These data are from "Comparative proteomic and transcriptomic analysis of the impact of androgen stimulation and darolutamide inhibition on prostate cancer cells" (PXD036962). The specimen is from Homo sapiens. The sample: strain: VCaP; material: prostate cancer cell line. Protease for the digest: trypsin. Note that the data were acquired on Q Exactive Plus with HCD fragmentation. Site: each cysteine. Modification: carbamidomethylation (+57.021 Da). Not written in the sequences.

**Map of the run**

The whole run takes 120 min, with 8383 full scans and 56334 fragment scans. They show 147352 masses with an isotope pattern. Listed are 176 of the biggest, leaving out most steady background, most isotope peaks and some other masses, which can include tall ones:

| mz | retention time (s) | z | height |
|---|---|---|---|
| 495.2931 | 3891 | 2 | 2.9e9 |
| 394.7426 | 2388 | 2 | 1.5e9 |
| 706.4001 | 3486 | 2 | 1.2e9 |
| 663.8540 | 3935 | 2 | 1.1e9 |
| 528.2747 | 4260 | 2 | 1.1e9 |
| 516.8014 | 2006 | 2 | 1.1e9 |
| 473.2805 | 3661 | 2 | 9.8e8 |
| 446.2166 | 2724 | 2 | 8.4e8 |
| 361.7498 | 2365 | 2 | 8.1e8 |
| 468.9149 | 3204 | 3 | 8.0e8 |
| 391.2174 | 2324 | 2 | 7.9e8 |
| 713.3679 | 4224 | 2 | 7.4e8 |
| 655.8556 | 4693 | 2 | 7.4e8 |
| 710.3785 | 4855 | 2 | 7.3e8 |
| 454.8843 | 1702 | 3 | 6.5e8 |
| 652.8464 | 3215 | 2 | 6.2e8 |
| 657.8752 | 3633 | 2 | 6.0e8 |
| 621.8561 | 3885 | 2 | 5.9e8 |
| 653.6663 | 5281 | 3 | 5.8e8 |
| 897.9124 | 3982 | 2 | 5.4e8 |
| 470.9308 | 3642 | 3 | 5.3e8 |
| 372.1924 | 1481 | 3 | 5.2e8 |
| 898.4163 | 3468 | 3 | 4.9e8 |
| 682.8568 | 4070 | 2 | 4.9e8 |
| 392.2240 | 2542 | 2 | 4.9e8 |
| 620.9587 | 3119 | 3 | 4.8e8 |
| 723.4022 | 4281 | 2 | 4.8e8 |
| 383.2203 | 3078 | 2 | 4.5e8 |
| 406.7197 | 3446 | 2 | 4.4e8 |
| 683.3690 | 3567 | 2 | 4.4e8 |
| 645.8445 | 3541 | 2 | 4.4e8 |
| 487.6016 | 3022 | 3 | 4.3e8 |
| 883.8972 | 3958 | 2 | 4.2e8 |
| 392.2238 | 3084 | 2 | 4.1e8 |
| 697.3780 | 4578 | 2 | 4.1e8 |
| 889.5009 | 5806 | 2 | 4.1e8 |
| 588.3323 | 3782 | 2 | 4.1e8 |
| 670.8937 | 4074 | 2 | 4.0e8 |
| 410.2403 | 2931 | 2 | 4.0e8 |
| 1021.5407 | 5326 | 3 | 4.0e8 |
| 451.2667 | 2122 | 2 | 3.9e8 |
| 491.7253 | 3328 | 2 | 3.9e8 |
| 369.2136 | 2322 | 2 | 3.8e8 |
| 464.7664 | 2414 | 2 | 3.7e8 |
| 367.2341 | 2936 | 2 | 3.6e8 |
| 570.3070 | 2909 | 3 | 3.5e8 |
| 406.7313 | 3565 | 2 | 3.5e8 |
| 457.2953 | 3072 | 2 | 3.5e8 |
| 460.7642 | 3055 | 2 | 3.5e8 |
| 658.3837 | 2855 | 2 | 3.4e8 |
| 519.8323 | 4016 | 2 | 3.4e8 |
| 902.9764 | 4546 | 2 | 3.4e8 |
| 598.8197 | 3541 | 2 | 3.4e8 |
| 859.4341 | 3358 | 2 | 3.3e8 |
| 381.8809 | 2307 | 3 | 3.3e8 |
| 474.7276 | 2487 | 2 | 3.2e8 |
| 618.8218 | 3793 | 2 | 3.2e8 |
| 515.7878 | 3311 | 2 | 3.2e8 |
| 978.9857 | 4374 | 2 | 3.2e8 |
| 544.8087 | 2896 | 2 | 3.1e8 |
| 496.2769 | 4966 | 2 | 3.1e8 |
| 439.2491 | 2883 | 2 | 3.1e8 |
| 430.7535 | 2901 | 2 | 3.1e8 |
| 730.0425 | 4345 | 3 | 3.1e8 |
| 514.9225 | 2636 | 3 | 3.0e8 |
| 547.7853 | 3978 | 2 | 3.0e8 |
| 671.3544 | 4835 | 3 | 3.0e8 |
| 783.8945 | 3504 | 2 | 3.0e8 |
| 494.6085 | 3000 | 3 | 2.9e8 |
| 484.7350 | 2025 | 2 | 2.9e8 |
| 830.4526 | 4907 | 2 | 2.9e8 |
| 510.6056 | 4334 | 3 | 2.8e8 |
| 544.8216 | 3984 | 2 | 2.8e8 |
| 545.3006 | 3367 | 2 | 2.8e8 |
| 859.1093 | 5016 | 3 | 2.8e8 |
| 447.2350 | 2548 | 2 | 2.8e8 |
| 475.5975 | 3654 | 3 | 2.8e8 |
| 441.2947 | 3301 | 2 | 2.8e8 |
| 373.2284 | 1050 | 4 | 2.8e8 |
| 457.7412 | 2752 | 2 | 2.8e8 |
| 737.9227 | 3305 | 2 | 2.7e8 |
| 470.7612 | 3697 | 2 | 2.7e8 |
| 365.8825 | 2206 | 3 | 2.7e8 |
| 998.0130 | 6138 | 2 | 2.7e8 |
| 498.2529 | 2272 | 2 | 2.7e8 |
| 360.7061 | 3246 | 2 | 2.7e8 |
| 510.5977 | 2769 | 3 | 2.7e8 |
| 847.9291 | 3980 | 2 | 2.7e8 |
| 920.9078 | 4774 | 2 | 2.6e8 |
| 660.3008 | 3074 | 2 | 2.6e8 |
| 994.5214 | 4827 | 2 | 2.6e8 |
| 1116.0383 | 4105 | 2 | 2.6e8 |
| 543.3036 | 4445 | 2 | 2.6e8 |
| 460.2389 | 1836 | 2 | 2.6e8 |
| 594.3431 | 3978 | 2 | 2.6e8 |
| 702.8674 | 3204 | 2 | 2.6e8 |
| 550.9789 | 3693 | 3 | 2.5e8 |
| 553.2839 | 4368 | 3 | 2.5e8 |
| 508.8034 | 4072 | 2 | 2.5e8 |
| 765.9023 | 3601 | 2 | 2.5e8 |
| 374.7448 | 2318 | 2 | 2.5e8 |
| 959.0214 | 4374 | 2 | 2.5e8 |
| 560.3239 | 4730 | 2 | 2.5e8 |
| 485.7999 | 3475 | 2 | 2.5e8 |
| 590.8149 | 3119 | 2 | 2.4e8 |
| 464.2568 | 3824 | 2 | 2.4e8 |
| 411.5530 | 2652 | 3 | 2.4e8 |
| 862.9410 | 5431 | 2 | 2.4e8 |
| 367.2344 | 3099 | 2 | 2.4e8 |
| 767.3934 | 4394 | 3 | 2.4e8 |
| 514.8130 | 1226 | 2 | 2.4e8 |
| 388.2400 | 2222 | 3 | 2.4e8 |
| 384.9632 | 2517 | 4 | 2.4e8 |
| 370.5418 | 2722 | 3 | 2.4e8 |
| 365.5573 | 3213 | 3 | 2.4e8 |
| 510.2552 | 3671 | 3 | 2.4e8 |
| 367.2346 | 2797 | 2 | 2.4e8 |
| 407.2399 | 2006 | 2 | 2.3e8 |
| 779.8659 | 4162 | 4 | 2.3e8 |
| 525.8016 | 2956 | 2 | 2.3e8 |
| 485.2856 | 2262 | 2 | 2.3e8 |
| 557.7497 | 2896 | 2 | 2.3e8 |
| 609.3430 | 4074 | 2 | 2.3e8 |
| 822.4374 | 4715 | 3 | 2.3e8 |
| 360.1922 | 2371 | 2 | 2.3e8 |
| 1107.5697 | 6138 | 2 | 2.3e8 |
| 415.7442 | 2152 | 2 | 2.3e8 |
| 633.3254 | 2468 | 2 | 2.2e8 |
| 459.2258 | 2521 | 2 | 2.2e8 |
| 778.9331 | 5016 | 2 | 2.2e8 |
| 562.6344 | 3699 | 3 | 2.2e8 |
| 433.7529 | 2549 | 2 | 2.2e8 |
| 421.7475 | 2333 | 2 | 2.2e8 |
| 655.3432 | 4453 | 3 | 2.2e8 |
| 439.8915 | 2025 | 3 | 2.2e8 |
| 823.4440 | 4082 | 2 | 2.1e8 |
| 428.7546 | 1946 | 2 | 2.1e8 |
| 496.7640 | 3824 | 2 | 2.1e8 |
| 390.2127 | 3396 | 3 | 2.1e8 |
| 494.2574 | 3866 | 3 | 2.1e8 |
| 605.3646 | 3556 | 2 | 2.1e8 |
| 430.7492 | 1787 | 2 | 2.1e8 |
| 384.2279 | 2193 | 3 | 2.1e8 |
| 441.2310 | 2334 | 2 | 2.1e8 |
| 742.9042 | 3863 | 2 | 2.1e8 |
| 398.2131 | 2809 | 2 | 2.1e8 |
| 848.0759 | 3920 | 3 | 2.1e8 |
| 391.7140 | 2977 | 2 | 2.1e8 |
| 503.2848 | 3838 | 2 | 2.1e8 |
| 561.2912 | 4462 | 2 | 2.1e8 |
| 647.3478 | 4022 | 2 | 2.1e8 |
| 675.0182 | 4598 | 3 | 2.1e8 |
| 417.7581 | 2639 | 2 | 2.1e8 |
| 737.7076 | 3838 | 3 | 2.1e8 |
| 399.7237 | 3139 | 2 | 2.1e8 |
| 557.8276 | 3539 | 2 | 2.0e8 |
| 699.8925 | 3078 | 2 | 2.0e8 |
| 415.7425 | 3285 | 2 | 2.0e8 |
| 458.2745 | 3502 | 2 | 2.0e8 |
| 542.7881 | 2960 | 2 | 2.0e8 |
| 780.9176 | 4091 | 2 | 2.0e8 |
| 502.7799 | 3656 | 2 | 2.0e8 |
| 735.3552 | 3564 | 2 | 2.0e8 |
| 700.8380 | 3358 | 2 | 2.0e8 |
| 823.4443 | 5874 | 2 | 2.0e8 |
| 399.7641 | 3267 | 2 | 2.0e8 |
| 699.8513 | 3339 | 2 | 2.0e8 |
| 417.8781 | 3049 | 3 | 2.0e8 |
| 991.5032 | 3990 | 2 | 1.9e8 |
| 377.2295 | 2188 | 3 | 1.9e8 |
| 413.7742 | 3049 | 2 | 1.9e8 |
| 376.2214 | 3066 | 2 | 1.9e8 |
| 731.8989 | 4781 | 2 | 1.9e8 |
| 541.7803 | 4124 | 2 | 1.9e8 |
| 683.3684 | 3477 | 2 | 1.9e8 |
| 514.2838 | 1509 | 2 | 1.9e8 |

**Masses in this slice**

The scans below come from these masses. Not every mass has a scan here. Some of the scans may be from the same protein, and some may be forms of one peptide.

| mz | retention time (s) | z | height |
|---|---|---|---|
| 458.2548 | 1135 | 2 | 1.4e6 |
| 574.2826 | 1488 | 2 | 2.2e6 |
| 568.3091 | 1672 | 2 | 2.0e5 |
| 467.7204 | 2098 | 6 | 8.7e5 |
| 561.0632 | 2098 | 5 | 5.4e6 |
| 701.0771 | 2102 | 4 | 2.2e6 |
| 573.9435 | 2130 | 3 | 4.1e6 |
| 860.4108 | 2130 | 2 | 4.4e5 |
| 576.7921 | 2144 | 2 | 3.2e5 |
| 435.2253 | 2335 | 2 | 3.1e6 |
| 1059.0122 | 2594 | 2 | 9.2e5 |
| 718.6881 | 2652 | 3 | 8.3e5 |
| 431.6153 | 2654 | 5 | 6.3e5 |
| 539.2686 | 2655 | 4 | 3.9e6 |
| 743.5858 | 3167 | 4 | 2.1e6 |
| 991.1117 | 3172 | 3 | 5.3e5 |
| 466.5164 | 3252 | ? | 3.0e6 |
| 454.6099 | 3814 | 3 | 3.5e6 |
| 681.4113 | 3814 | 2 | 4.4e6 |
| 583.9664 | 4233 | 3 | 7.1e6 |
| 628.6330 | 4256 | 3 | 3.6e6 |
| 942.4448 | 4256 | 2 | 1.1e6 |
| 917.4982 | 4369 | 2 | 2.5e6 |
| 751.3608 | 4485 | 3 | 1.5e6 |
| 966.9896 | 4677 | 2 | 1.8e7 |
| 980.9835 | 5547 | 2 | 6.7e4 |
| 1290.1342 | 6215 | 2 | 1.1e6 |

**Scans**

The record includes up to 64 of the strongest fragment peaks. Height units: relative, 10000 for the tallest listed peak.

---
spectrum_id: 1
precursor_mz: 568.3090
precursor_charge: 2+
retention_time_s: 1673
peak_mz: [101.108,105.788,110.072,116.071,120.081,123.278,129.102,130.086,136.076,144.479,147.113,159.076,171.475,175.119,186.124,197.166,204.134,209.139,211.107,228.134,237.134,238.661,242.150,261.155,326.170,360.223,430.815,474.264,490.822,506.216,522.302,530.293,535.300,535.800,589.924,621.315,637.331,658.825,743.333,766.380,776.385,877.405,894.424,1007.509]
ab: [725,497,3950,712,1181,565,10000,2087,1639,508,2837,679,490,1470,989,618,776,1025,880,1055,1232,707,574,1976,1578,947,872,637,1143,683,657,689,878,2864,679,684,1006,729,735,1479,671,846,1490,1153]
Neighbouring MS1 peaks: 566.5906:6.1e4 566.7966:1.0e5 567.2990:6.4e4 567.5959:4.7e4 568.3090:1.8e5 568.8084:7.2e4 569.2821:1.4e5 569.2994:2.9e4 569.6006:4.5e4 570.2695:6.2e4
Annotated peaks: 147.113 y1; 204.134 y2; 261.155 y3; 360.223 y4; 474.264 y5; 637.331 y6; 766.380 y7; 894.424 y8; 1007.509 y9; 776.385 b6; 129.102 y1-H2O; 130.086 y1-NH3; 186.124 y2-H2O; 877.405 y8-NH3; 101.108 a1; 136.076 Y immonium
Interpretation: KLQEYNVGGK 99%
From: Large proline-rich protein BAG6 (BAG6, P46379)

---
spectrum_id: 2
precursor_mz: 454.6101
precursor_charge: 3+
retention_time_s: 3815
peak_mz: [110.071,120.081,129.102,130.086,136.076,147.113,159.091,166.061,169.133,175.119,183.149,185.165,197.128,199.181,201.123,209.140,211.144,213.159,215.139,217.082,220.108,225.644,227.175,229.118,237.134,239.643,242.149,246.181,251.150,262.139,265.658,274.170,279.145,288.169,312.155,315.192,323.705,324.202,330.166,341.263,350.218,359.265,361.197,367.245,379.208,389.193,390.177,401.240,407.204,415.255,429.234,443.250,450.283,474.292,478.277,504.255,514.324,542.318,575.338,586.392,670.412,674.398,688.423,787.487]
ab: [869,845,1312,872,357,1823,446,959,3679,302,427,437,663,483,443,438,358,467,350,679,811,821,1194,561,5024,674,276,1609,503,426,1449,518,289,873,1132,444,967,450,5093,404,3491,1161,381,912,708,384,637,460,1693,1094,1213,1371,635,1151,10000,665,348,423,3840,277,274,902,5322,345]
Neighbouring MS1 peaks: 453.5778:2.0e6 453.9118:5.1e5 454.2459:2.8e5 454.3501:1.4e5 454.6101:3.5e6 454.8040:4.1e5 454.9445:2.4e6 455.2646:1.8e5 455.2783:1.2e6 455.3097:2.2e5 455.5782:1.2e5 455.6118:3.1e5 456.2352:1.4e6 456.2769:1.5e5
Annotated peaks: 147.113 y1; 246.181 y2; 359.265 y3; 474.292 y4; 688.423 y6; 237.134 b2; 350.218 b3; 478.277 b4; 239.643 b4 2+; 288.169 b5 2+; 674.398 b6; 787.487 b7; 129.102 y1-H2O; 130.086 y1-NH3; 670.412 y6-H2O; 209.140 a2; 450.283 a4; 169.133 internal PV-CO; 185.165 internal VI-CO; 197.128 internal PV; 201.123 internal DL-CO; 213.159 internal VI; 215.139 internal IT; 217.082 internal TD; 229.118 internal DL; 242.149 internal IQ; 251.150 internal HI; 312.155 internal ITD-H2O; 330.166 internal ITD; 379.208 internal HIQ; 429.234 internal VITD; 443.250 internal ITDL; 110.071 H immonium
Interpretation: VHIQPVITDLVK 99%
From: Methyltransferase HEMK2 (HEMK2, Q9Y5N5)

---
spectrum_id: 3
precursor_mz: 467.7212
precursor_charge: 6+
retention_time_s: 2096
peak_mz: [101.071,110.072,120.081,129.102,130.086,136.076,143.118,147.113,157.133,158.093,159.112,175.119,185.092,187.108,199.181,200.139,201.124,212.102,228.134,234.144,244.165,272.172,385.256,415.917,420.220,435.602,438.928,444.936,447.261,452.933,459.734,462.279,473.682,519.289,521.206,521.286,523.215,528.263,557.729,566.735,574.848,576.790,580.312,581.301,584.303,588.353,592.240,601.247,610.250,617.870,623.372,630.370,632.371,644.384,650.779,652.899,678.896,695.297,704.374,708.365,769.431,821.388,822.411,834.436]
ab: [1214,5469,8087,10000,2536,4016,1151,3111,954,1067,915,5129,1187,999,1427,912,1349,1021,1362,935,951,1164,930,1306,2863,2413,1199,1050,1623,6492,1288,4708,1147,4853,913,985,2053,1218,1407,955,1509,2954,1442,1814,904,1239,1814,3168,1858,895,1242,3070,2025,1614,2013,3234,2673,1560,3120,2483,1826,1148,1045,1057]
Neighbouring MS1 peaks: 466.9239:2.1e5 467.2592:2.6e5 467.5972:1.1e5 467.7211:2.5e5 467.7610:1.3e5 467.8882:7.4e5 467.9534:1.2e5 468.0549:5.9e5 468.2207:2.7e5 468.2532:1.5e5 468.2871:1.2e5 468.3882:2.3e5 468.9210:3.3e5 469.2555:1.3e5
Annotated peaks: 175.119 y1; 420.220 y4; 519.289 y5; 632.371 y6; 769.431 y7; 528.263 y10 2+; 576.790 y11 2+; 473.682 b8 2+; 523.215 b9 2+; 566.735 b10 2+; 610.250 b11 2+; 695.297 b13 2+; 158.093 y1-NH3; 185.092 b2-CH4SO; 557.729 b10-H2O 2+; 601.247 b11-H2O 2+; 650.779 b12-H2O 2+; 521.206 internal PNGDH; 110.072 H immonium
Interpretation: TM[Oxidation]HGHDHNVSSVAIM[Oxidation]PNGDHIVSASR 90%
From: Platelet-activating factor acetylhydrolase IB subunit beta (PAFAH1B1, P43034)

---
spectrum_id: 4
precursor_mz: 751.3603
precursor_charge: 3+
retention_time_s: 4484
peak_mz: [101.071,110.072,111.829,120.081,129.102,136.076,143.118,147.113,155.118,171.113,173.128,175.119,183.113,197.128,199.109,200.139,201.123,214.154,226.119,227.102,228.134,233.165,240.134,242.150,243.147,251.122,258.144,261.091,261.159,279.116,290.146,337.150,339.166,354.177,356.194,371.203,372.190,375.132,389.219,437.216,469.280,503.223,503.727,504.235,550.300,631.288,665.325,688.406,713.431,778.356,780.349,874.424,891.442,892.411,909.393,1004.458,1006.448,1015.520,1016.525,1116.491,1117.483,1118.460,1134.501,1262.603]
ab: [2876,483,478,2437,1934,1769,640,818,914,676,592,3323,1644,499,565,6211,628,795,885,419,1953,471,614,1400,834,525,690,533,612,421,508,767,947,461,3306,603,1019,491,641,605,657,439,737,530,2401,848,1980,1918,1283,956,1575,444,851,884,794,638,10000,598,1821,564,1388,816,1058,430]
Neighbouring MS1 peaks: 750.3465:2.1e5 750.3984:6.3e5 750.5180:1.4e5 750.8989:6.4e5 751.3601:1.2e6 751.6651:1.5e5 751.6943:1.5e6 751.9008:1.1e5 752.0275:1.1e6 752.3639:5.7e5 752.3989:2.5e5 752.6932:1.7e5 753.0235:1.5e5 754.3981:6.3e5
Annotated peaks: 175.119 y1; 290.146 y2; 437.216 y3; 550.300 y4; 665.325 y5; 780.349 y6; 909.393 y7; 1006.448 y8; 503.727 y8 2+; 1134.501 y9; 1262.603 y10; 892.411 y14 2+; 228.134 b2; 356.194 b3; 469.280 b4; 1116.491 y9-H2O; 1117.483 y9-NH3; 1004.458 y16-NH3 2+; 339.166 b3-NH3; 200.139 a2; 199.109 internal PE-CO; 214.154 internal LQ-CO; 226.119 internal QP; 227.102 internal PE; 233.165 internal LF-CO; 242.150 internal LQ; 243.147 internal NK; 251.122 internal FM-CO; 261.091 internal ME; 261.159 internal LF; 279.116 internal FM; 354.177 internal ENK-H2O; 371.203 internal NKQ; 372.190 internal ENK; 375.132 internal MEN; 389.219 internal QLF; 101.071 Q immonium; 120.081 F immonium
Interpretation: NLQLFMENKQPEDDLFDR 99%
From: DNA topoisomerase 1 (TOP1, P11387)

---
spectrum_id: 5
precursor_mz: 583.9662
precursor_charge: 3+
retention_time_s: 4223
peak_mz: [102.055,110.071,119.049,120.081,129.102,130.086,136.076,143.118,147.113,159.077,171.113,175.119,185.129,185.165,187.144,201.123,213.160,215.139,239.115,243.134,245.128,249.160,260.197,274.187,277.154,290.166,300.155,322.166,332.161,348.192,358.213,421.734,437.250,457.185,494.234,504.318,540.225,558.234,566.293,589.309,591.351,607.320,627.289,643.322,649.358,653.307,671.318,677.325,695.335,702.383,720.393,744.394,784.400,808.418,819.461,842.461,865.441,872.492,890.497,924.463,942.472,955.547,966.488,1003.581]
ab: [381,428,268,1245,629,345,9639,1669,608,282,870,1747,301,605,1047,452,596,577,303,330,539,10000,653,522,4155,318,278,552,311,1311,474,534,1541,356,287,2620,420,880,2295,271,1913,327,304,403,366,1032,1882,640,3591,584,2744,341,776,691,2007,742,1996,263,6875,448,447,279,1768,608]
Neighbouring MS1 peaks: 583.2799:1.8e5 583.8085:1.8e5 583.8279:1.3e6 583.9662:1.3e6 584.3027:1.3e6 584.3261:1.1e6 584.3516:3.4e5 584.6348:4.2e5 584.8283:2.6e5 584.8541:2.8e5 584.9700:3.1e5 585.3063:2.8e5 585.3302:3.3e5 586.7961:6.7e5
Annotated peaks: 175.119 y1; 274.187 y2; 437.250 y3; 566.293 y4; 695.335 y5; 808.418 y6; 865.441 y7; 966.488 y8; 457.185 b4; 558.234 b5; 671.318 b6; 784.400 b7; 942.472 b9; 677.325 y5-H2O; 494.234 b5-CH4SO; 540.225 b5-H2O; 607.320 b6-CH4SO; 653.307 b6-H2O; 924.463 b9-H2O; 643.322 a6; 300.155 internal GLE; 102.055 E immonium; 110.071 H immonium; 136.076 Y immonium
Interpretation: M[Oxidation]ATHTLITGLEEYVR 99%
From: Large proline-rich protein BAG6 (BAG6, P46379)
Another precursor seems to contribute: YLAVESPFLK (2+, m/z 583.83): 147.113 y1; 260.197 y2; 277.154 b2; 348.192 b3; 504.318 y4; 591.351 y5; 720.393 y6; 819.461 y7; 890.497 y8; 1003.581 y9

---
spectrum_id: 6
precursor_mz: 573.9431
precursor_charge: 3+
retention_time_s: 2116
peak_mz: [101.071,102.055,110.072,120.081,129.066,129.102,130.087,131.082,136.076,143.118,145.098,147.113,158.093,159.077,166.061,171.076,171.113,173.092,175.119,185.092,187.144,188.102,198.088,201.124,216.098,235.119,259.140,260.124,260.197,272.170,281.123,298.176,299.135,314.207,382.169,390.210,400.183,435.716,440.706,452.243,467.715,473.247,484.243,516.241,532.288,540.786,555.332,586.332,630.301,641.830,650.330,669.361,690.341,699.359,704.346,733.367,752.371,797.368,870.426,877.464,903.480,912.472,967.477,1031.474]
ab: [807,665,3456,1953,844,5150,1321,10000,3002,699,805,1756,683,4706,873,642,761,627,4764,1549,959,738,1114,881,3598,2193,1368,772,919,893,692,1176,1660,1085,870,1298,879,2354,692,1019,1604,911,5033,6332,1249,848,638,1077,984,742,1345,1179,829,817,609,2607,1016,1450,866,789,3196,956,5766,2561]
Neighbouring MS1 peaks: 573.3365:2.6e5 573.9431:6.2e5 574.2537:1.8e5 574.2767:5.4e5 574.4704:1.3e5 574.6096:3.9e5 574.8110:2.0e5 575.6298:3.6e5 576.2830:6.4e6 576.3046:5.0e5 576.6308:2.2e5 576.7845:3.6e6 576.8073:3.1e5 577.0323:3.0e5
Annotated peaks: 175.119 y1; 390.210 y3; 650.330 y5; 797.368 y6; 467.715 y7 2+; 1031.474 y8; 516.241 y8 2+; 159.077 b2; 260.124 b3; 158.093 y1-NH3; 473.247 y4-CH4SO; 586.332 y5-CH4SO; 733.367 y6-CH4SO; 870.426 y7-CH4SO; 435.716 y7-CH4SO 2+; 967.477 y8-CH4SO; 484.243 y8-CH4SO 2+; 131.082 a2; 101.071 Q immonium; 110.072 H immonium
Interpretation: SATNTTLPHM[Oxidation]LM[Oxidation]SQR 99%
From: Transcriptional repressor p66-beta (GATAD2B, Q8WXI9)

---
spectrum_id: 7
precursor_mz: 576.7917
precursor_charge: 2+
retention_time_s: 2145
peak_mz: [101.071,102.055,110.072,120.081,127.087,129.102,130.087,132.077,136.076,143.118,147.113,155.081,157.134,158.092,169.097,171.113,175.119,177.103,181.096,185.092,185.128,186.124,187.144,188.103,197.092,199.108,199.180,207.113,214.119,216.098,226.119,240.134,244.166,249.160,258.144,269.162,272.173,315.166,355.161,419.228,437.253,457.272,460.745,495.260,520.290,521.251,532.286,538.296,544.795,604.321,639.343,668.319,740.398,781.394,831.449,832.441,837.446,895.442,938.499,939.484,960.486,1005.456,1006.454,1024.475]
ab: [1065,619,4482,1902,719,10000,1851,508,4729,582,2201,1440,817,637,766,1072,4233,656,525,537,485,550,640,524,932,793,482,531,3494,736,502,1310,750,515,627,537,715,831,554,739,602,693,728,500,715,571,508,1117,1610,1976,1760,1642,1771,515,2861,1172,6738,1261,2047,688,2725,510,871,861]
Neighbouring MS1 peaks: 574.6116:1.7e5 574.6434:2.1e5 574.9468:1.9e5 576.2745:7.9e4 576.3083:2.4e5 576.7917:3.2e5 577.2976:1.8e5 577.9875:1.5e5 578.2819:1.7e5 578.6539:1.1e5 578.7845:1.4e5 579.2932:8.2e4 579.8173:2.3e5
Annotated peaks: 175.119 y1; 521.251 y4; 668.319 y5; 781.394 y6; 895.442 y7; 1024.475 y8; 258.144 b2; 158.092 y1-NH3; 604.321 y5-CH4SO; 831.449 y7-CH4SO; 960.486 y8-CH4SO; 240.134 b2-H2O; 355.161 b3-NH3; 544.795 precursor-CH4SO 2+; 101.071 Q immonium; 102.055 E immonium; 120.081 F immonium
Interpretation: KENIFQM[Oxidation]AR 90%
From: Sorting nexin-27 (SNX27, Q96L92)

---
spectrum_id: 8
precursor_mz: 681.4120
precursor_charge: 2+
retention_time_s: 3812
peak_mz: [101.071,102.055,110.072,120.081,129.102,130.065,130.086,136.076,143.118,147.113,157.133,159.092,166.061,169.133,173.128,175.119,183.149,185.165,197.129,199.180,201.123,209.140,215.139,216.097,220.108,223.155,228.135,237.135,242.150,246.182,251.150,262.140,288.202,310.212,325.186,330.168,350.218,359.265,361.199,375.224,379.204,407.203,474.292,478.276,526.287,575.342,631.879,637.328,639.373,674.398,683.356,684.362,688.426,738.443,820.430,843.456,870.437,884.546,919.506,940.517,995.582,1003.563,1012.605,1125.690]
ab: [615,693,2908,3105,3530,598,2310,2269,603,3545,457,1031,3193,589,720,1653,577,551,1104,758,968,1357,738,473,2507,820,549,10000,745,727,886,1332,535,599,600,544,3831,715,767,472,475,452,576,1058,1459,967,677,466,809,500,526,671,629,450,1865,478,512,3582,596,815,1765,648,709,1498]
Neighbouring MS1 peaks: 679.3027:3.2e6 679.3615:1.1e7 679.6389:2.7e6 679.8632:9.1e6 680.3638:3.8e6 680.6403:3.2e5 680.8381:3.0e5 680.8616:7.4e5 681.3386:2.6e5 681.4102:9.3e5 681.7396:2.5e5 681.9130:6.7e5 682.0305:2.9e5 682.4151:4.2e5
The same neutral mass as scan 2, at another charge and at about the same time. Shared peaks include scan 2's b3, b4, b6, y1, y2, y3, y4 and y6.
Annotated peaks: 147.113 y1; 246.182 y2; 359.265 y3; 474.292 y4; 575.342 y5; 688.426 y6; 884.546 y8; 1012.605 y9; 1125.690 y10; 631.879 y11 2+; 237.135 b2; 350.218 b3; 478.276 b4; 674.398 b6; 1003.563 b9; 129.102 y1-H2O; 130.086 y1-NH3; 995.582 y9-NH3; 209.140 a2; 169.133 internal PV-CO; 197.129 internal PV; 215.139 internal IT; 223.155 internal HI-CO; 242.150 internal IQ; 251.150 internal HI; 310.212 internal PVI; 325.186 internal QPV; 330.168 internal ITD; 526.287 internal PVITD; 639.373 internal PVITDL; 101.071 Q immonium; 110.072 H immonium
Interpretation: VHIQPVITDLVK 99%
From: Methyltransferase HEMK2 (HEMK2, Q9Y5N5)

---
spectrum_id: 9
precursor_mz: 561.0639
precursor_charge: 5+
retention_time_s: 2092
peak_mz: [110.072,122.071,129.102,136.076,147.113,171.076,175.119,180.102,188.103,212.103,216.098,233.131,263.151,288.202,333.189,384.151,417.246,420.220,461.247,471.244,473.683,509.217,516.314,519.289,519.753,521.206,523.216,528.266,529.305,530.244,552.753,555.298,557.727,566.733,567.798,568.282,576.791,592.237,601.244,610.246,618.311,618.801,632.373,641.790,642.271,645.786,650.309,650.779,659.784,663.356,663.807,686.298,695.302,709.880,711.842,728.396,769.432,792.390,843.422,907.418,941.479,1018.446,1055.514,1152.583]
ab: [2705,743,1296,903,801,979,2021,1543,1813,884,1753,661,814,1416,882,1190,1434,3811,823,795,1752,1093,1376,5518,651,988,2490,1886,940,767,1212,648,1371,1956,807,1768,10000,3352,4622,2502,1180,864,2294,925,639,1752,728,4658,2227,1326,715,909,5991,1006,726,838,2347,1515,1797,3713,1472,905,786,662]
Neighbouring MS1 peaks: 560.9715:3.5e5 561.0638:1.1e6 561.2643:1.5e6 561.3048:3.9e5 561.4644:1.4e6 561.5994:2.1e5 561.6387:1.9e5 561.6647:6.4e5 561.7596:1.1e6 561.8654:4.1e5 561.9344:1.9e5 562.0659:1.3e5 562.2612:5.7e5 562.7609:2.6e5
Same neutral mass as scan 3, at another charge and at about the same time. The peaks in common include that scan's b13 2+, y1, y4, y5, y6, y7, y10 2+ and y11 2+.
Annotated peaks: 175.119 y1; 333.189 y3; 420.220 y4; 519.289 y5; 632.373 y6; 769.432 y7; 941.479 y9; 471.244 y9 2+; 1055.514 y10; 528.266 y10 2+; 1152.583 y11; 576.791 y11 2+; 650.309 y12 2+; 473.683 b8 2+; 523.216 b9 2+; 566.733 b10 2+; 610.246 b11 2+; 659.784 b12 2+; 695.302 b13 2+; 519.753 y10-NH3 2+; 568.282 y11-NH3 2+; 618.311 y12-CH4SO 2+; 641.790 y12-NH3 2+; 557.727 b10-H2O 2+; 601.244 b11-H2O 2+; 650.779 b12-H2O 2+; 686.298 b13-H2O 2+; 212.103 internal PN; 384.151 internal PNGD; 110.072 H immonium
Interpretation: TM[Oxidation]HGHDHNVSSVAIM[Oxidation]PNGDHIVSASR 99%
From: Platelet-activating factor acetylhydrolase IB subunit beta (PAFAH1B1, P43034)

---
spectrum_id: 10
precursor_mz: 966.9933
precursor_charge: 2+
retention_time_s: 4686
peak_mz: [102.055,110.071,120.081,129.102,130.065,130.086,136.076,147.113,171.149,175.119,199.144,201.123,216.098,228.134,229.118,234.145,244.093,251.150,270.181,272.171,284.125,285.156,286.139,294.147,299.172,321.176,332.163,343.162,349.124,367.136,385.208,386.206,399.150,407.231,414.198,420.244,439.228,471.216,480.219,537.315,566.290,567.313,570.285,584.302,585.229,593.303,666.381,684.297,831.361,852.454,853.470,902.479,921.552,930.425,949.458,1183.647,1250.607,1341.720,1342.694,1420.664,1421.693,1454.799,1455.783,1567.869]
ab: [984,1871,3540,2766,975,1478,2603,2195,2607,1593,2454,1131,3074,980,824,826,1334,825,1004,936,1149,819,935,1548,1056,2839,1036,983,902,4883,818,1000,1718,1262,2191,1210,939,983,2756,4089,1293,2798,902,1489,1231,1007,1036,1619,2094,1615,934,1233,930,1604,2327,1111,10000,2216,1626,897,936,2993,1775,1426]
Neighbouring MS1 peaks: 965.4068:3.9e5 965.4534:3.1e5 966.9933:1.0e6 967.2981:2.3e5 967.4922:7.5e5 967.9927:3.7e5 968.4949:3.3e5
Annotated peaks: 147.113 y1; 234.145 y2; 321.176 y3; 420.244 y4; 567.313 y5; 666.381 y6; 852.454 y7; 1250.607 y11; 199.144 b2; 270.181 b3; 385.208 b4; 570.285 b7; 129.102 y1-H2O; 130.086 y1-NH3; 171.149 a2; 244.093 internal ADG; 284.125 internal PGE; 286.139 internal VAD; 299.172 internal GAGL; 343.162 internal VADG; 399.150 internal PGED; 585.229 internal PGEDW; 684.297 internal PGEDWV; 102.055 E immonium; 120.081 F immonium
Interpretation: VVADGAGLPGEDWVFVSSK 99%
From: GDP-L-fucose synthase (GFUS, Q13630)

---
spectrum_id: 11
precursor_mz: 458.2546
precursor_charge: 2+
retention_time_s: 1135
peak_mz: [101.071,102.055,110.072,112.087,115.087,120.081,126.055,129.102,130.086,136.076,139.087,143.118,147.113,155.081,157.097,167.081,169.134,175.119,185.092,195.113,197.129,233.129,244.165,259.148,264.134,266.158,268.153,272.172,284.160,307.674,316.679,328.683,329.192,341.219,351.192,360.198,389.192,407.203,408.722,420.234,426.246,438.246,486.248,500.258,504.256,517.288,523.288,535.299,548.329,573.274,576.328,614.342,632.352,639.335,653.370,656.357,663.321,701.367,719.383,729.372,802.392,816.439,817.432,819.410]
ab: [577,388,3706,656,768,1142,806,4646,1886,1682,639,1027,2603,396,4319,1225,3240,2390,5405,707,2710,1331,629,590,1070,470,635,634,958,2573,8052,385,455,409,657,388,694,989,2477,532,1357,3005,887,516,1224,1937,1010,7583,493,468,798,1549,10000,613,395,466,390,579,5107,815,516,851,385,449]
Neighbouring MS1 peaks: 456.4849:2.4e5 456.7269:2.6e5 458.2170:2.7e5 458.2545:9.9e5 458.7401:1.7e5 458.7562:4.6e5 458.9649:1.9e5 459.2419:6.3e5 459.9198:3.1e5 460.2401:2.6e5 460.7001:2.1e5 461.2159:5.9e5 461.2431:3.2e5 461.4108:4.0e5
Annotated peaks: 147.113 y1; 438.246 y4; 535.299 y5; 268.153 y5 2+; 316.679 y6 2+; 719.383 y7; 360.198 y7 2+; 816.439 y8; 408.722 y8 2+; 197.129 b2; 284.160 b3; 129.102 y1-H2O; 130.086 y1-NH3; 420.234 y4-H2O; 701.367 y7-H2O; 351.192 y7-H2O 2+; 169.134 a2; 155.081 internal PG; 157.097 internal PS-CO; 167.081 internal PS-H2O; 185.092 internal PS; 195.113 internal PP; 389.192 internal PPGH; 486.248 internal PPPGH; 110.072 H immonium
Interpretation: VPSPPPGHK 99%
From: DNA topoisomerase 1 (TOP1, P11387)

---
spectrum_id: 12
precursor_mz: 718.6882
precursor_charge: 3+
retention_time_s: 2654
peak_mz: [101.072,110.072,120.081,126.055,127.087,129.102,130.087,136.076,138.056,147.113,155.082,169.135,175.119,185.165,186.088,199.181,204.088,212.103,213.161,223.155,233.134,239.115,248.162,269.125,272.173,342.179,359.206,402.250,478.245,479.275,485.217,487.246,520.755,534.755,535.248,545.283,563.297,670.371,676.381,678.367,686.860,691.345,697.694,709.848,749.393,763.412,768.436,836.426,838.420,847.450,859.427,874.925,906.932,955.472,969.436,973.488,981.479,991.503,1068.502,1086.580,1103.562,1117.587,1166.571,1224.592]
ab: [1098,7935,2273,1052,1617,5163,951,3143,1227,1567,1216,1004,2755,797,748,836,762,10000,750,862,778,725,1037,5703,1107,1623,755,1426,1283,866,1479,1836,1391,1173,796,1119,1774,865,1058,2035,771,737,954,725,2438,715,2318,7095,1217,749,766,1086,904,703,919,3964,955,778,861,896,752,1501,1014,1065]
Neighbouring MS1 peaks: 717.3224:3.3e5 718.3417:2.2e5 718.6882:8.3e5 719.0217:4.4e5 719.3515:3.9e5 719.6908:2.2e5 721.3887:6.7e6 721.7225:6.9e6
Annotated peaks: 175.119 y1; 402.250 y4; 678.367 y6; 749.393 y7; 836.426 y8; 973.488 y9; 487.246 y9 2+; 1086.580 y10; 906.932 y16 2+; 479.275 b4; 969.436 b8; 485.217 b8 2+; 1068.502 b9; 534.755 b9 2+; 955.472 y9-H2O; 478.245 y9-H2O 2+; 1117.587 b10-CH4SO; 981.479 b18-H2O 2+; 110.072 H immonium; 120.081 F immonium
Interpretation: KNVHM[Oxidation]NDNVLHSAFEVGAR 99%
From: GDP-L-fucose synthase (GFUS, Q13630)

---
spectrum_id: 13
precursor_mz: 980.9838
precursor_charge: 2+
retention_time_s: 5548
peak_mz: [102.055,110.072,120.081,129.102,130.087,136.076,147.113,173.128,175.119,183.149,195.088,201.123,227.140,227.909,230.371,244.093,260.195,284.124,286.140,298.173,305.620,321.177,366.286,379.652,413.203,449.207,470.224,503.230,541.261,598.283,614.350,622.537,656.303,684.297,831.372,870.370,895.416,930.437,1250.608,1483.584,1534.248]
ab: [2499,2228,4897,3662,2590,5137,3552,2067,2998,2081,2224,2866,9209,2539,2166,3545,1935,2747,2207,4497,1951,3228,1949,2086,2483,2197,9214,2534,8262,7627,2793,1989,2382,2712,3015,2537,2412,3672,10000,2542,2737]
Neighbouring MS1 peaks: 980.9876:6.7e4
Against scan 10, the neutral mass is about 27.98 Da heavier. Shared peaks include scan 10's y1, y3 and y11.
Annotated peaks: 147.113 y1; 321.177 y3; 1250.608 y11; 227.140 b2; 298.173 b3; 413.203 b4; 470.224 b5; 541.261 b6; 598.283 b7; 129.102 y1-H2O; 130.087 y1-NH3; 244.093 internal ADG; 284.124 internal PGE; 286.140 internal VAD; 684.297 internal PGEDWV; 102.055 E immonium; 120.081 F immonium
Interpretation: [Formyl]-VVADGAGLPGEDWVFVSSK 90%
From: GDP-L-fucose synthase (GFUS, Q13630)

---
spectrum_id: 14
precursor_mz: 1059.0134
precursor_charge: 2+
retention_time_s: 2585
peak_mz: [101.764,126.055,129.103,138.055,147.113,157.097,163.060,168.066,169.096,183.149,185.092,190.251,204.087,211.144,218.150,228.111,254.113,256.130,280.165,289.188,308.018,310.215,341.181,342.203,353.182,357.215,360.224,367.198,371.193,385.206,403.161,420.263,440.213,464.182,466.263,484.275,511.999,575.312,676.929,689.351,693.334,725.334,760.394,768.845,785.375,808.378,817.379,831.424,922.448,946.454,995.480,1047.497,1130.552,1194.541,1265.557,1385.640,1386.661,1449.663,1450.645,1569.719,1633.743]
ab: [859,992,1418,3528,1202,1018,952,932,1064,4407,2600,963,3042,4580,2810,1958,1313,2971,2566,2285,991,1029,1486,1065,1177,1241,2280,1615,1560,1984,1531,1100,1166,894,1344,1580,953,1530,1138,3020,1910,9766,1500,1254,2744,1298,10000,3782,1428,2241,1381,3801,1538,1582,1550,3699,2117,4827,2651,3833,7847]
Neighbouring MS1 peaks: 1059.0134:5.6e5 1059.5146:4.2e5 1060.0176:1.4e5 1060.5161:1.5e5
Annotated peaks: 147.113 y1; 218.150 y2; 289.188 y3; 360.224 y4; 575.312 y6; 689.351 y7; 760.394 y8; 831.424 y9; 946.454 y10; 1047.497 y11; 1194.541 y12; 1265.557 y13; 1449.663 y15; 725.334 y15 2+; 768.845 y16 2+; 1633.743 y17; 817.379 y17 2+; 922.448 y19 2+; 371.193 b4; 484.275 b5; 129.103 y1-H2O; 693.334 y15-CH4SO 2+; 785.375 y17-CH4SO 2+; 808.378 y17-H2O 2+; 169.096 b2-H2O; 256.130 b3-H2O; 353.182 b4-H2O; 466.263 b5-H2O; 157.097 internal SP-CO; 183.149 internal PL-CO; 185.092 internal SP; 211.144 internal PL; 385.206 internal SSPL; 403.161 internal PSAM[Oxidation]; 440.213 internal PSPSA
Interpretation: VSSPLPSPSAM[Oxidation]TDAANSQAAAK 99%
From: Transcriptional repressor p66-beta (GATAD2B, Q8WXI9)

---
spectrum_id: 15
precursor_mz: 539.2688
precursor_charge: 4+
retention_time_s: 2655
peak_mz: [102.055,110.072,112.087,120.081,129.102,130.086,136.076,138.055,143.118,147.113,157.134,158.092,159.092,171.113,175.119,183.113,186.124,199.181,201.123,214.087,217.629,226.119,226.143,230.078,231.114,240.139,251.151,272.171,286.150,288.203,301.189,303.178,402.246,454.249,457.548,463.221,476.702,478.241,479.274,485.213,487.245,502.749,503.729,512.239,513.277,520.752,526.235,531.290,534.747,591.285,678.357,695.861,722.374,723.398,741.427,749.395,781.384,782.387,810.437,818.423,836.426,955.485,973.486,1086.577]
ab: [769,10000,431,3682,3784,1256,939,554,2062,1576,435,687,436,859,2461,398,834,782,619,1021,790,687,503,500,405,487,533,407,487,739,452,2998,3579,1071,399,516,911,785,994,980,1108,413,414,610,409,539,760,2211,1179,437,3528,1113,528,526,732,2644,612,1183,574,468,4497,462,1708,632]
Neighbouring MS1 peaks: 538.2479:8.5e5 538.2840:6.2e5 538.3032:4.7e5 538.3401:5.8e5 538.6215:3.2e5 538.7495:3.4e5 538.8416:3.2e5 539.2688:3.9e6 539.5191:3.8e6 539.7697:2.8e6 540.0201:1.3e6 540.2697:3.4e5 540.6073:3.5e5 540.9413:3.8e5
Same neutral mass as scan 12, in a different charge state and at about the same time. Shared peaks include that scan's y1, y4, y6, y7, y8, y9, y9 2+ and y10.
Annotated peaks: 175.119 y1; 303.178 y3; 402.246 y4; 531.290 y5; 678.357 y6; 749.395 y7; 836.426 y8; 973.486 y9; 487.245 y9 2+; 1086.577 y10; 479.274 b4; 240.139 b4 2+; 485.213 b8 2+; 534.747 b9 2+; 591.285 b10 2+; 158.092 y1-NH3; 286.150 y3-NH3; 513.277 y5-H2O; 818.423 y8-H2O; 478.241 y9-H2O 2+; 226.119 b2-NH3; 476.702 b8-NH3 2+; 526.235 b9-NH3 2+; 230.078 internal ND; 251.151 internal LH; 102.055 E immonium; 110.072 H immonium; 112.087 R-NH3 immonium; 120.081 F immonium
Interpretation: KNVHM[Oxidation]NDNVLHSAFEVGAR 99%
From: GDP-L-fucose synthase (GFUS, Q13630)

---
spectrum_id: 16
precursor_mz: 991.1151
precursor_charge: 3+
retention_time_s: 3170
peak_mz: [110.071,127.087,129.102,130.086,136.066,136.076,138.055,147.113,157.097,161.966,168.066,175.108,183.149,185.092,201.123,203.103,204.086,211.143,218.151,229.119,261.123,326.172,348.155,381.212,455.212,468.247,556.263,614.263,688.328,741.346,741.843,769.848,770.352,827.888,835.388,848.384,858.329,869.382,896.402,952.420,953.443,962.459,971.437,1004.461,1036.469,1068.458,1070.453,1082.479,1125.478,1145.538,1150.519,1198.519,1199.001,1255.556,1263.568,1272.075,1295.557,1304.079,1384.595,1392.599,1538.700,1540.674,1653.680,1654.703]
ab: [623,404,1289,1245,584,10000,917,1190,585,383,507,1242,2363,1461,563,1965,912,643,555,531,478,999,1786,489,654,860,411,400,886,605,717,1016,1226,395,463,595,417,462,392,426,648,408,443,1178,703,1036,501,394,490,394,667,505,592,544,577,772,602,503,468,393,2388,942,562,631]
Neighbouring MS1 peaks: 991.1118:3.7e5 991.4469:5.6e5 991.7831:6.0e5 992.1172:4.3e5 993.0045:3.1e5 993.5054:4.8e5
Annotated peaks: 147.113 y1; 218.151 y2; 381.212 y3; 468.247 y4; 688.328 y6; 835.388 y7; 1036.469 y9; 1150.519 y10; 741.346 y13 2+; 1538.700 y14; 769.848 y14 2+; 1198.519 y21 2+; 203.103 b2; 1068.458 b9; 129.102 y1-H2O; 130.086 y1-NH3; 201.123 y2-NH3; 185.092 b2-H2O; 348.155 b3-H2O; 1004.461 b9-CH4SO; 175.108 a2; 183.149 internal PI-CO; 211.143 internal PI; 229.119 internal ID; 261.123 internal YP; 326.172 internal PID; 455.212 internal PIDE; 556.263 internal PIDET; 110.071 H immonium; 136.076 Y immonium; 741.843 y13 2+ isotope; 770.352 y14 2+ isotope
Interpretation: TTYPIDETM[Oxidation]IHN[Deamidated]GPPHNSNFGYSYAK 85%; alternatively TTYPIDETM[Oxidation]IHNGPPHNSNFGYSYAK picked at isotope +1 5%
From: GDP-L-fucose synthase (GFUS, Q13630)

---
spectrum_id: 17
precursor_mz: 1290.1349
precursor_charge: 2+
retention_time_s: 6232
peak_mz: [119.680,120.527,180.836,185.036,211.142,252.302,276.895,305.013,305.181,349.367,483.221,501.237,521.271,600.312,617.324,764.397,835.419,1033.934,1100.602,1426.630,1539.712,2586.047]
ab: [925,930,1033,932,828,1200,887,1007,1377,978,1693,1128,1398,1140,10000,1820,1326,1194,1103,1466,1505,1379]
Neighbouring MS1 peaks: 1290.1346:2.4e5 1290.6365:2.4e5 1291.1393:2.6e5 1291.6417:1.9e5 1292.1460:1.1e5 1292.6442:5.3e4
Annotated peaks: 305.181 y3; 617.324 y6; 764.397 y7; 835.419 y8; 1426.630 y13; 1539.712 y14; 501.237 b5; 483.221 b5-H2O
Interpretation: AAQTELGQQILADFEEAFPSQGTK 90%
From: Vacuolar protein sorting-associated protein 53 homolog (VPS53, Q5VIR6)

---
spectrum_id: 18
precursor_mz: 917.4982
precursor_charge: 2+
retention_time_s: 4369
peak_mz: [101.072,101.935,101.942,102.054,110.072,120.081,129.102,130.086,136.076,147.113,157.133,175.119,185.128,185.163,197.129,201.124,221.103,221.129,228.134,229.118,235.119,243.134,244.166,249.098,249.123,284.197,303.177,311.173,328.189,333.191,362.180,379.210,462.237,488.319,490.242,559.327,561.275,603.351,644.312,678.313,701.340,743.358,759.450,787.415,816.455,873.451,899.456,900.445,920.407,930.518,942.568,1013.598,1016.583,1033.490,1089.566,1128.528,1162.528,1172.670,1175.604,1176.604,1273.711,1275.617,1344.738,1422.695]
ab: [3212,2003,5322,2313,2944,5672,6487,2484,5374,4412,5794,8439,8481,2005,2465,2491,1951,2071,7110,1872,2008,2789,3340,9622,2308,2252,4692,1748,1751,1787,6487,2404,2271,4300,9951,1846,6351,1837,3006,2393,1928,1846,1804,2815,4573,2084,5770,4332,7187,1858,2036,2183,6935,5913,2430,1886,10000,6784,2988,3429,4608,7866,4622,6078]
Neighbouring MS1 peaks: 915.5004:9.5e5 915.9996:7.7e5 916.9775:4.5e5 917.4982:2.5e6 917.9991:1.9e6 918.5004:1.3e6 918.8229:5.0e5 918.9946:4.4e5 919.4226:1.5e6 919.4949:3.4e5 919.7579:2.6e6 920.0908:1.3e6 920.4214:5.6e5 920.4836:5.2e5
Annotated peaks: 175.119 y1; 488.319 y4; 603.351 y5; 759.450 y7; 816.455 y8; 1016.583 y10; 1172.670 y12; 1273.711 y13; 1344.738 y14; 249.098 b2; 362.180 b3; 490.242 b4; 561.275 b5; 644.312 b6-H2O; 701.340 b7-H2O; 221.103 a2; 228.134 internal LGG; 328.189 internal VDL; 379.210 internal HLQ; 101.072 Q immonium; 110.072 H immonium
Interpretation: [Gln->pyro-Glu]-QHLQATGVSLGGVDLTVR 99%
From: Cullin-3 (CUL3, Q13618)

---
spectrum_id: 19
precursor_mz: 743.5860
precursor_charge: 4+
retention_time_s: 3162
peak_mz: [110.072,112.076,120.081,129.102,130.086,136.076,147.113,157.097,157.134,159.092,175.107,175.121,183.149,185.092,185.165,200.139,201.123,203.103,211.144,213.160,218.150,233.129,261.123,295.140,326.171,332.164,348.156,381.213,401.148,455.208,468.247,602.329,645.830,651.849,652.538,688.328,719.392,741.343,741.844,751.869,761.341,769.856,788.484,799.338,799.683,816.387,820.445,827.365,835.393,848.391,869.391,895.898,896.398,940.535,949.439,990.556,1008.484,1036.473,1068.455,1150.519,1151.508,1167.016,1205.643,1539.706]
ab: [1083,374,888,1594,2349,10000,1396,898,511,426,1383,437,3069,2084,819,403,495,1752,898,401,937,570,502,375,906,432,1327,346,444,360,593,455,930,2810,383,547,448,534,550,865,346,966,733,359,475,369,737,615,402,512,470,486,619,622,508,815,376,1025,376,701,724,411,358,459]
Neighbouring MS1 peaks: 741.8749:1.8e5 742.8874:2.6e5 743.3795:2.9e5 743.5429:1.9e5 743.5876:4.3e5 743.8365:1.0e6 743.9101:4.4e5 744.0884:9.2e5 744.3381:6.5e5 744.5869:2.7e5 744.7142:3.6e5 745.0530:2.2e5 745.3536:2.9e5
Same neutral mass as scan 16, at another charge and at about the same time. Shared peaks include that scan's y3, y4, y6, y7, y9, y10, y13 2+ and y14 2+.
Annotated peaks: 147.113 y1; 218.150 y2; 381.213 y3; 468.247 y4; 688.328 y6; 835.393 y7; 949.439 y8; 1036.473 y9; 1150.519 y10; 741.343 y13 2+; 769.856 y14 2+; 827.365 y15 2+; 895.898 y16 2+; 799.338 y21 3+; 869.391 y23 3+; 203.103 b2; 1068.455 b9; 129.102 y1-H2O; 130.086 y1-NH3; 200.139 y2-H2O; 201.123 y2-NH3; 761.341 y14-NH3 2+; 185.092 b2-H2O; 348.156 b3-H2O; 175.107 a2; 183.149 internal PI-CO; 211.144 internal PI; 233.129 internal YP-CO; 261.123 internal YP; 326.171 internal PID; 110.072 H immonium; 120.081 F immonium; 136.076 Y immonium; 741.844 y13 2+ isotope; 896.398 y16 2+ isotope
Interpretation: TTYPIDETM[Oxidation]IHN[Deamidated]GPPHNSNFGYSYAK 98%
From: GDP-L-fucose synthase (GFUS, Q13630)

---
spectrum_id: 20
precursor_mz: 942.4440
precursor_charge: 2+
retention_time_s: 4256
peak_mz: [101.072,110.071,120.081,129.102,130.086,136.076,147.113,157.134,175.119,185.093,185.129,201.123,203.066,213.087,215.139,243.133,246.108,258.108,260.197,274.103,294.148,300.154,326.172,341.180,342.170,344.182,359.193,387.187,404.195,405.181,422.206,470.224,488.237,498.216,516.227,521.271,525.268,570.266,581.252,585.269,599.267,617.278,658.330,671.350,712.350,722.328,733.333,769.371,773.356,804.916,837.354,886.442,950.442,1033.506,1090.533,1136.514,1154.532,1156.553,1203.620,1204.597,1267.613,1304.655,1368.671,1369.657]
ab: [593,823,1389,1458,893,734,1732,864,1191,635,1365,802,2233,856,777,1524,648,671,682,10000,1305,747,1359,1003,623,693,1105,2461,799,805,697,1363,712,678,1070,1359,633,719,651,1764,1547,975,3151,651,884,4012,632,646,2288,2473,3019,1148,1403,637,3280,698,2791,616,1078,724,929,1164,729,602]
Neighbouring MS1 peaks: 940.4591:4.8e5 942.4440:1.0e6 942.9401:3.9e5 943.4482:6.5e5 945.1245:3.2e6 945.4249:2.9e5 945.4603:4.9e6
Annotated peaks: 147.113 y1; 294.148 y2; 422.206 y3; 585.269 y4; 722.328 y5; 837.354 y6; 950.442 y7; 1154.532 y9; 1267.613 y10; 1368.671 y11; 203.066 b2; 274.103 b3; 387.187 b4; 516.227 b5; 617.278 b6; 129.102 y1-H2O; 130.086 y1-NH3; 404.195 y3-H2O; 405.181 y3-NH3; 521.271 y4-CH4SO; 658.330 y5-CH4SO; 773.356 y6-CH4SO; 886.442 y7-CH4SO; 1033.506 y8-CH4SO; 1090.533 y9-CH4SO; 1203.620 y10-CH4SO; 1304.655 y11-CH4SO; 498.216 b5-H2O; 599.267 b6-H2O; 712.350 b7-H2O; 769.371 b8-H2O; 246.108 a3; 359.193 a4; 488.237 a5; 157.134 internal AL-CO; 185.129 internal AL; 215.139 internal TL; 243.133 internal LE; 300.154 internal DAL; 326.172 internal LET-H2O; 344.182 internal LET; 101.072 Q immonium; 110.071 H immonium; 120.081 F immonium; 136.076 Y immonium
Interpretation: SDALETLGFLN[Deamidated]HYQM[Oxidation]K 99%
From: Heterogeneous nuclear ribonucleoprotein L (HNRNPL, P14866)

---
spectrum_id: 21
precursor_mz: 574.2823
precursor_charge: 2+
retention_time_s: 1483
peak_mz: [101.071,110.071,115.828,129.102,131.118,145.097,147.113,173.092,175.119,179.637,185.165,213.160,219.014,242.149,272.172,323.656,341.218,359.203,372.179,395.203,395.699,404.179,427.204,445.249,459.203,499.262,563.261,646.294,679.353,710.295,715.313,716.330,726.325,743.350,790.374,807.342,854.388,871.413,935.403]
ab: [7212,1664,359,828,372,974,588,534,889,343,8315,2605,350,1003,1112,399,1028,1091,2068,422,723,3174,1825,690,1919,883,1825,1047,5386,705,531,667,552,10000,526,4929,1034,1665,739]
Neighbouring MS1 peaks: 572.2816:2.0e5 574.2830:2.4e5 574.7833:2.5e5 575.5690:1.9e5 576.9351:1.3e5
Annotated peaks: 175.119 y1; 272.172 y2; 359.203 y3; 563.261 y5; 710.295 y6; 807.342 y7; 404.179 y7 2+; 935.403 y8; 213.160 b2; 341.218 b3; 499.262 y5-CH4SO; 646.294 y6-CH4SO; 743.350 y7-CH4SO; 372.179 y7-CH4SO 2+; 871.413 y8-CH4SO; 459.203 y8-H2O 2+; 185.165 a2; 101.071 Q immonium
Interpretation: VIQPM[Oxidation]GM[Oxidation]SPR 99%
From: Chaperone Ric-8A (RIC8A, Q9NPQ8)

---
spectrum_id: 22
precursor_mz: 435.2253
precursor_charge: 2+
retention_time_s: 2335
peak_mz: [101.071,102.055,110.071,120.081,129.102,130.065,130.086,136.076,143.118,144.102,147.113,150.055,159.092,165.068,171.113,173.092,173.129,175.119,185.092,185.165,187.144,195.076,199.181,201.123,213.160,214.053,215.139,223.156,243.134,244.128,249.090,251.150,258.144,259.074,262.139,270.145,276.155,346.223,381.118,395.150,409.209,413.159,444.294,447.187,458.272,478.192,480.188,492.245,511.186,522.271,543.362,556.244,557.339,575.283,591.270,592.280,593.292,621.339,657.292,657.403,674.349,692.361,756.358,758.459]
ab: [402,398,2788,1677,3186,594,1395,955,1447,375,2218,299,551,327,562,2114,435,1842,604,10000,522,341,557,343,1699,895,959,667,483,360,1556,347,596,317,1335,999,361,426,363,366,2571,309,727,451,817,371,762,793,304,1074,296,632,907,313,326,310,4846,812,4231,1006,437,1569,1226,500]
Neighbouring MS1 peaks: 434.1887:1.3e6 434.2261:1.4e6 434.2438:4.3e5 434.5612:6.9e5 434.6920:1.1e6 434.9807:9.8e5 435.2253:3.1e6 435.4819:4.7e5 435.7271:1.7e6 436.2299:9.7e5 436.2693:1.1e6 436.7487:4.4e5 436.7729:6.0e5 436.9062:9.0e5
Annotated peaks: 147.113 y1; 262.139 y2; 409.209 y3; 556.244 y4; 657.292 y5; 756.358 y6; 213.160 b2; 129.102 y1-H2O; 130.086 y1-NH3; 244.128 y2-H2O; 492.245 y4-CH4SO; 593.292 y5-CH4SO; 692.361 y6-CH4SO; 185.165 a2; 511.186 internal TM[Oxidation]FD; 120.081 F immonium
Interpretation: LVTM[Oxidation]FDK 99%
From: Chaperone Ric-8A (RIC8A, Q9NPQ8)

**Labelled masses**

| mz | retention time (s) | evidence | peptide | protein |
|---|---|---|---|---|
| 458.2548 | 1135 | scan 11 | VPSPPPGHK | TOP1 |
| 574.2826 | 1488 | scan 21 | VIQPM[Oxidation]GM[Oxidation]SPR | RIC8A |
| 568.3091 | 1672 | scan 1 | KLQEYNVGGK | BAG6 |
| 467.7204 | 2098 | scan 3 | TM[Oxidation]HGHDHNVSSVAIM[Oxidation]PNGDHIVSASR | PAFAH1B1 |
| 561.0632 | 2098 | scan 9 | TM[Oxidation]HGHDHNVSSVAIM[Oxidation]PNGDHIVSASR | PAFAH1B1 |
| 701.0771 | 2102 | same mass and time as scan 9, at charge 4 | TM[Oxidation]HGHDHNVSSVAIM[Oxidation]PNGDHIVSASR | PAFAH1B1 |
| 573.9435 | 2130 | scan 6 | SATNTTLPHM[Oxidation]LM[Oxidation]SQR | GATAD2B |
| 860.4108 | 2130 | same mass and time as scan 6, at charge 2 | SATNTTLPHM[Oxidation]LM[Oxidation]SQR | GATAD2B |
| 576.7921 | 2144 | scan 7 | KENIFQM[Oxidation]AR | SNX27 |
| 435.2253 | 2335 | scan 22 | LVTM[Oxidation]FDK | RIC8A |
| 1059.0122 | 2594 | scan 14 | VSSPLPSPSAM[Oxidation]TDAANSQAAAK | GATAD2B |
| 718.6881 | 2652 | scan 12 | KNVHM[Oxidation]NDNVLHSAFEVGAR | GFUS |
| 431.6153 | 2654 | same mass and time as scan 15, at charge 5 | KNVHM[Oxidation]NDNVLHSAFEVGAR | GFUS |
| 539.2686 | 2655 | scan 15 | KNVHM[Oxidation]NDNVLHSAFEVGAR | GFUS |
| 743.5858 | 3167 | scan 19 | TTYPIDETM[Oxidation]IHN[Deamidated]GPPHNSNFGYSYAK | GFUS |
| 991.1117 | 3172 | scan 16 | TTYPIDETM[Oxidation]IHN[Deamidated]GPPHNSNFGYSYAK | GFUS |
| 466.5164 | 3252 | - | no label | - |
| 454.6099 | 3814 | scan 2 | VHIQPVITDLVK | HEMK2 |
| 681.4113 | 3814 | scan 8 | VHIQPVITDLVK | HEMK2 |
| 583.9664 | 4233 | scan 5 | M[Oxidation]ATHTLITGLEEYVR | BAG6 |
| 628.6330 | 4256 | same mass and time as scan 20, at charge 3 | SDALETLGFLN[Deamidated]HYQM[Oxidation]K | HNRNPL |
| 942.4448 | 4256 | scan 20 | SDALETLGFLN[Deamidated]HYQM[Oxidation]K | HNRNPL |
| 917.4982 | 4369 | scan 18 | [Gln->pyro-Glu]-QHLQATGVSLGGVDLTVR | CUL3 |
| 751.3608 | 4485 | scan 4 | NLQLFMENKQPEDDLFDR | TOP1 |
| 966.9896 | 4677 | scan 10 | VVADGAGLPGEDWVFVSSK | GFUS |
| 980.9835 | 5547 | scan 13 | [Formyl]-VVADGAGLPGEDWVFVSSK | GFUS |
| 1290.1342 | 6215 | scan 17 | AAQTELGQQILADFEEAFPSQGTK | VPS53 |

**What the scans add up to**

- Scans 1 and 5: 2 peptides of Large proline-rich protein BAG6 (BAG6, P46379). These scans cover residues 71-80 and 806-820 of its 1132 residues.
- Scans 4 and 11: 2 peptides of DNA topoisomerase 1 (TOP1, P11387). These scans cover residues 392-400 and 550-567 of its 765 residues.
- Scans 6 and 14: 2 peptides of Transcriptional repressor p66-beta (GATAD2B, Q8WXI9). These scans cover residues 250-264 and 332-353 of its 593 residues.
- Scans 10, 12, 13, 15, 16 and 19: 3 peptides of GDP-L-fucose synthase (GFUS, Q13630). These scans cover residues 26-44, 89-107 and 122-147 of its 321 residues.
- Scans 21 and 22: 2 peptides of Chaperone Ric-8A (RIC8A, Q9NPQ8). These scans cover residues 483-489 and 495-504 of its 531 residues.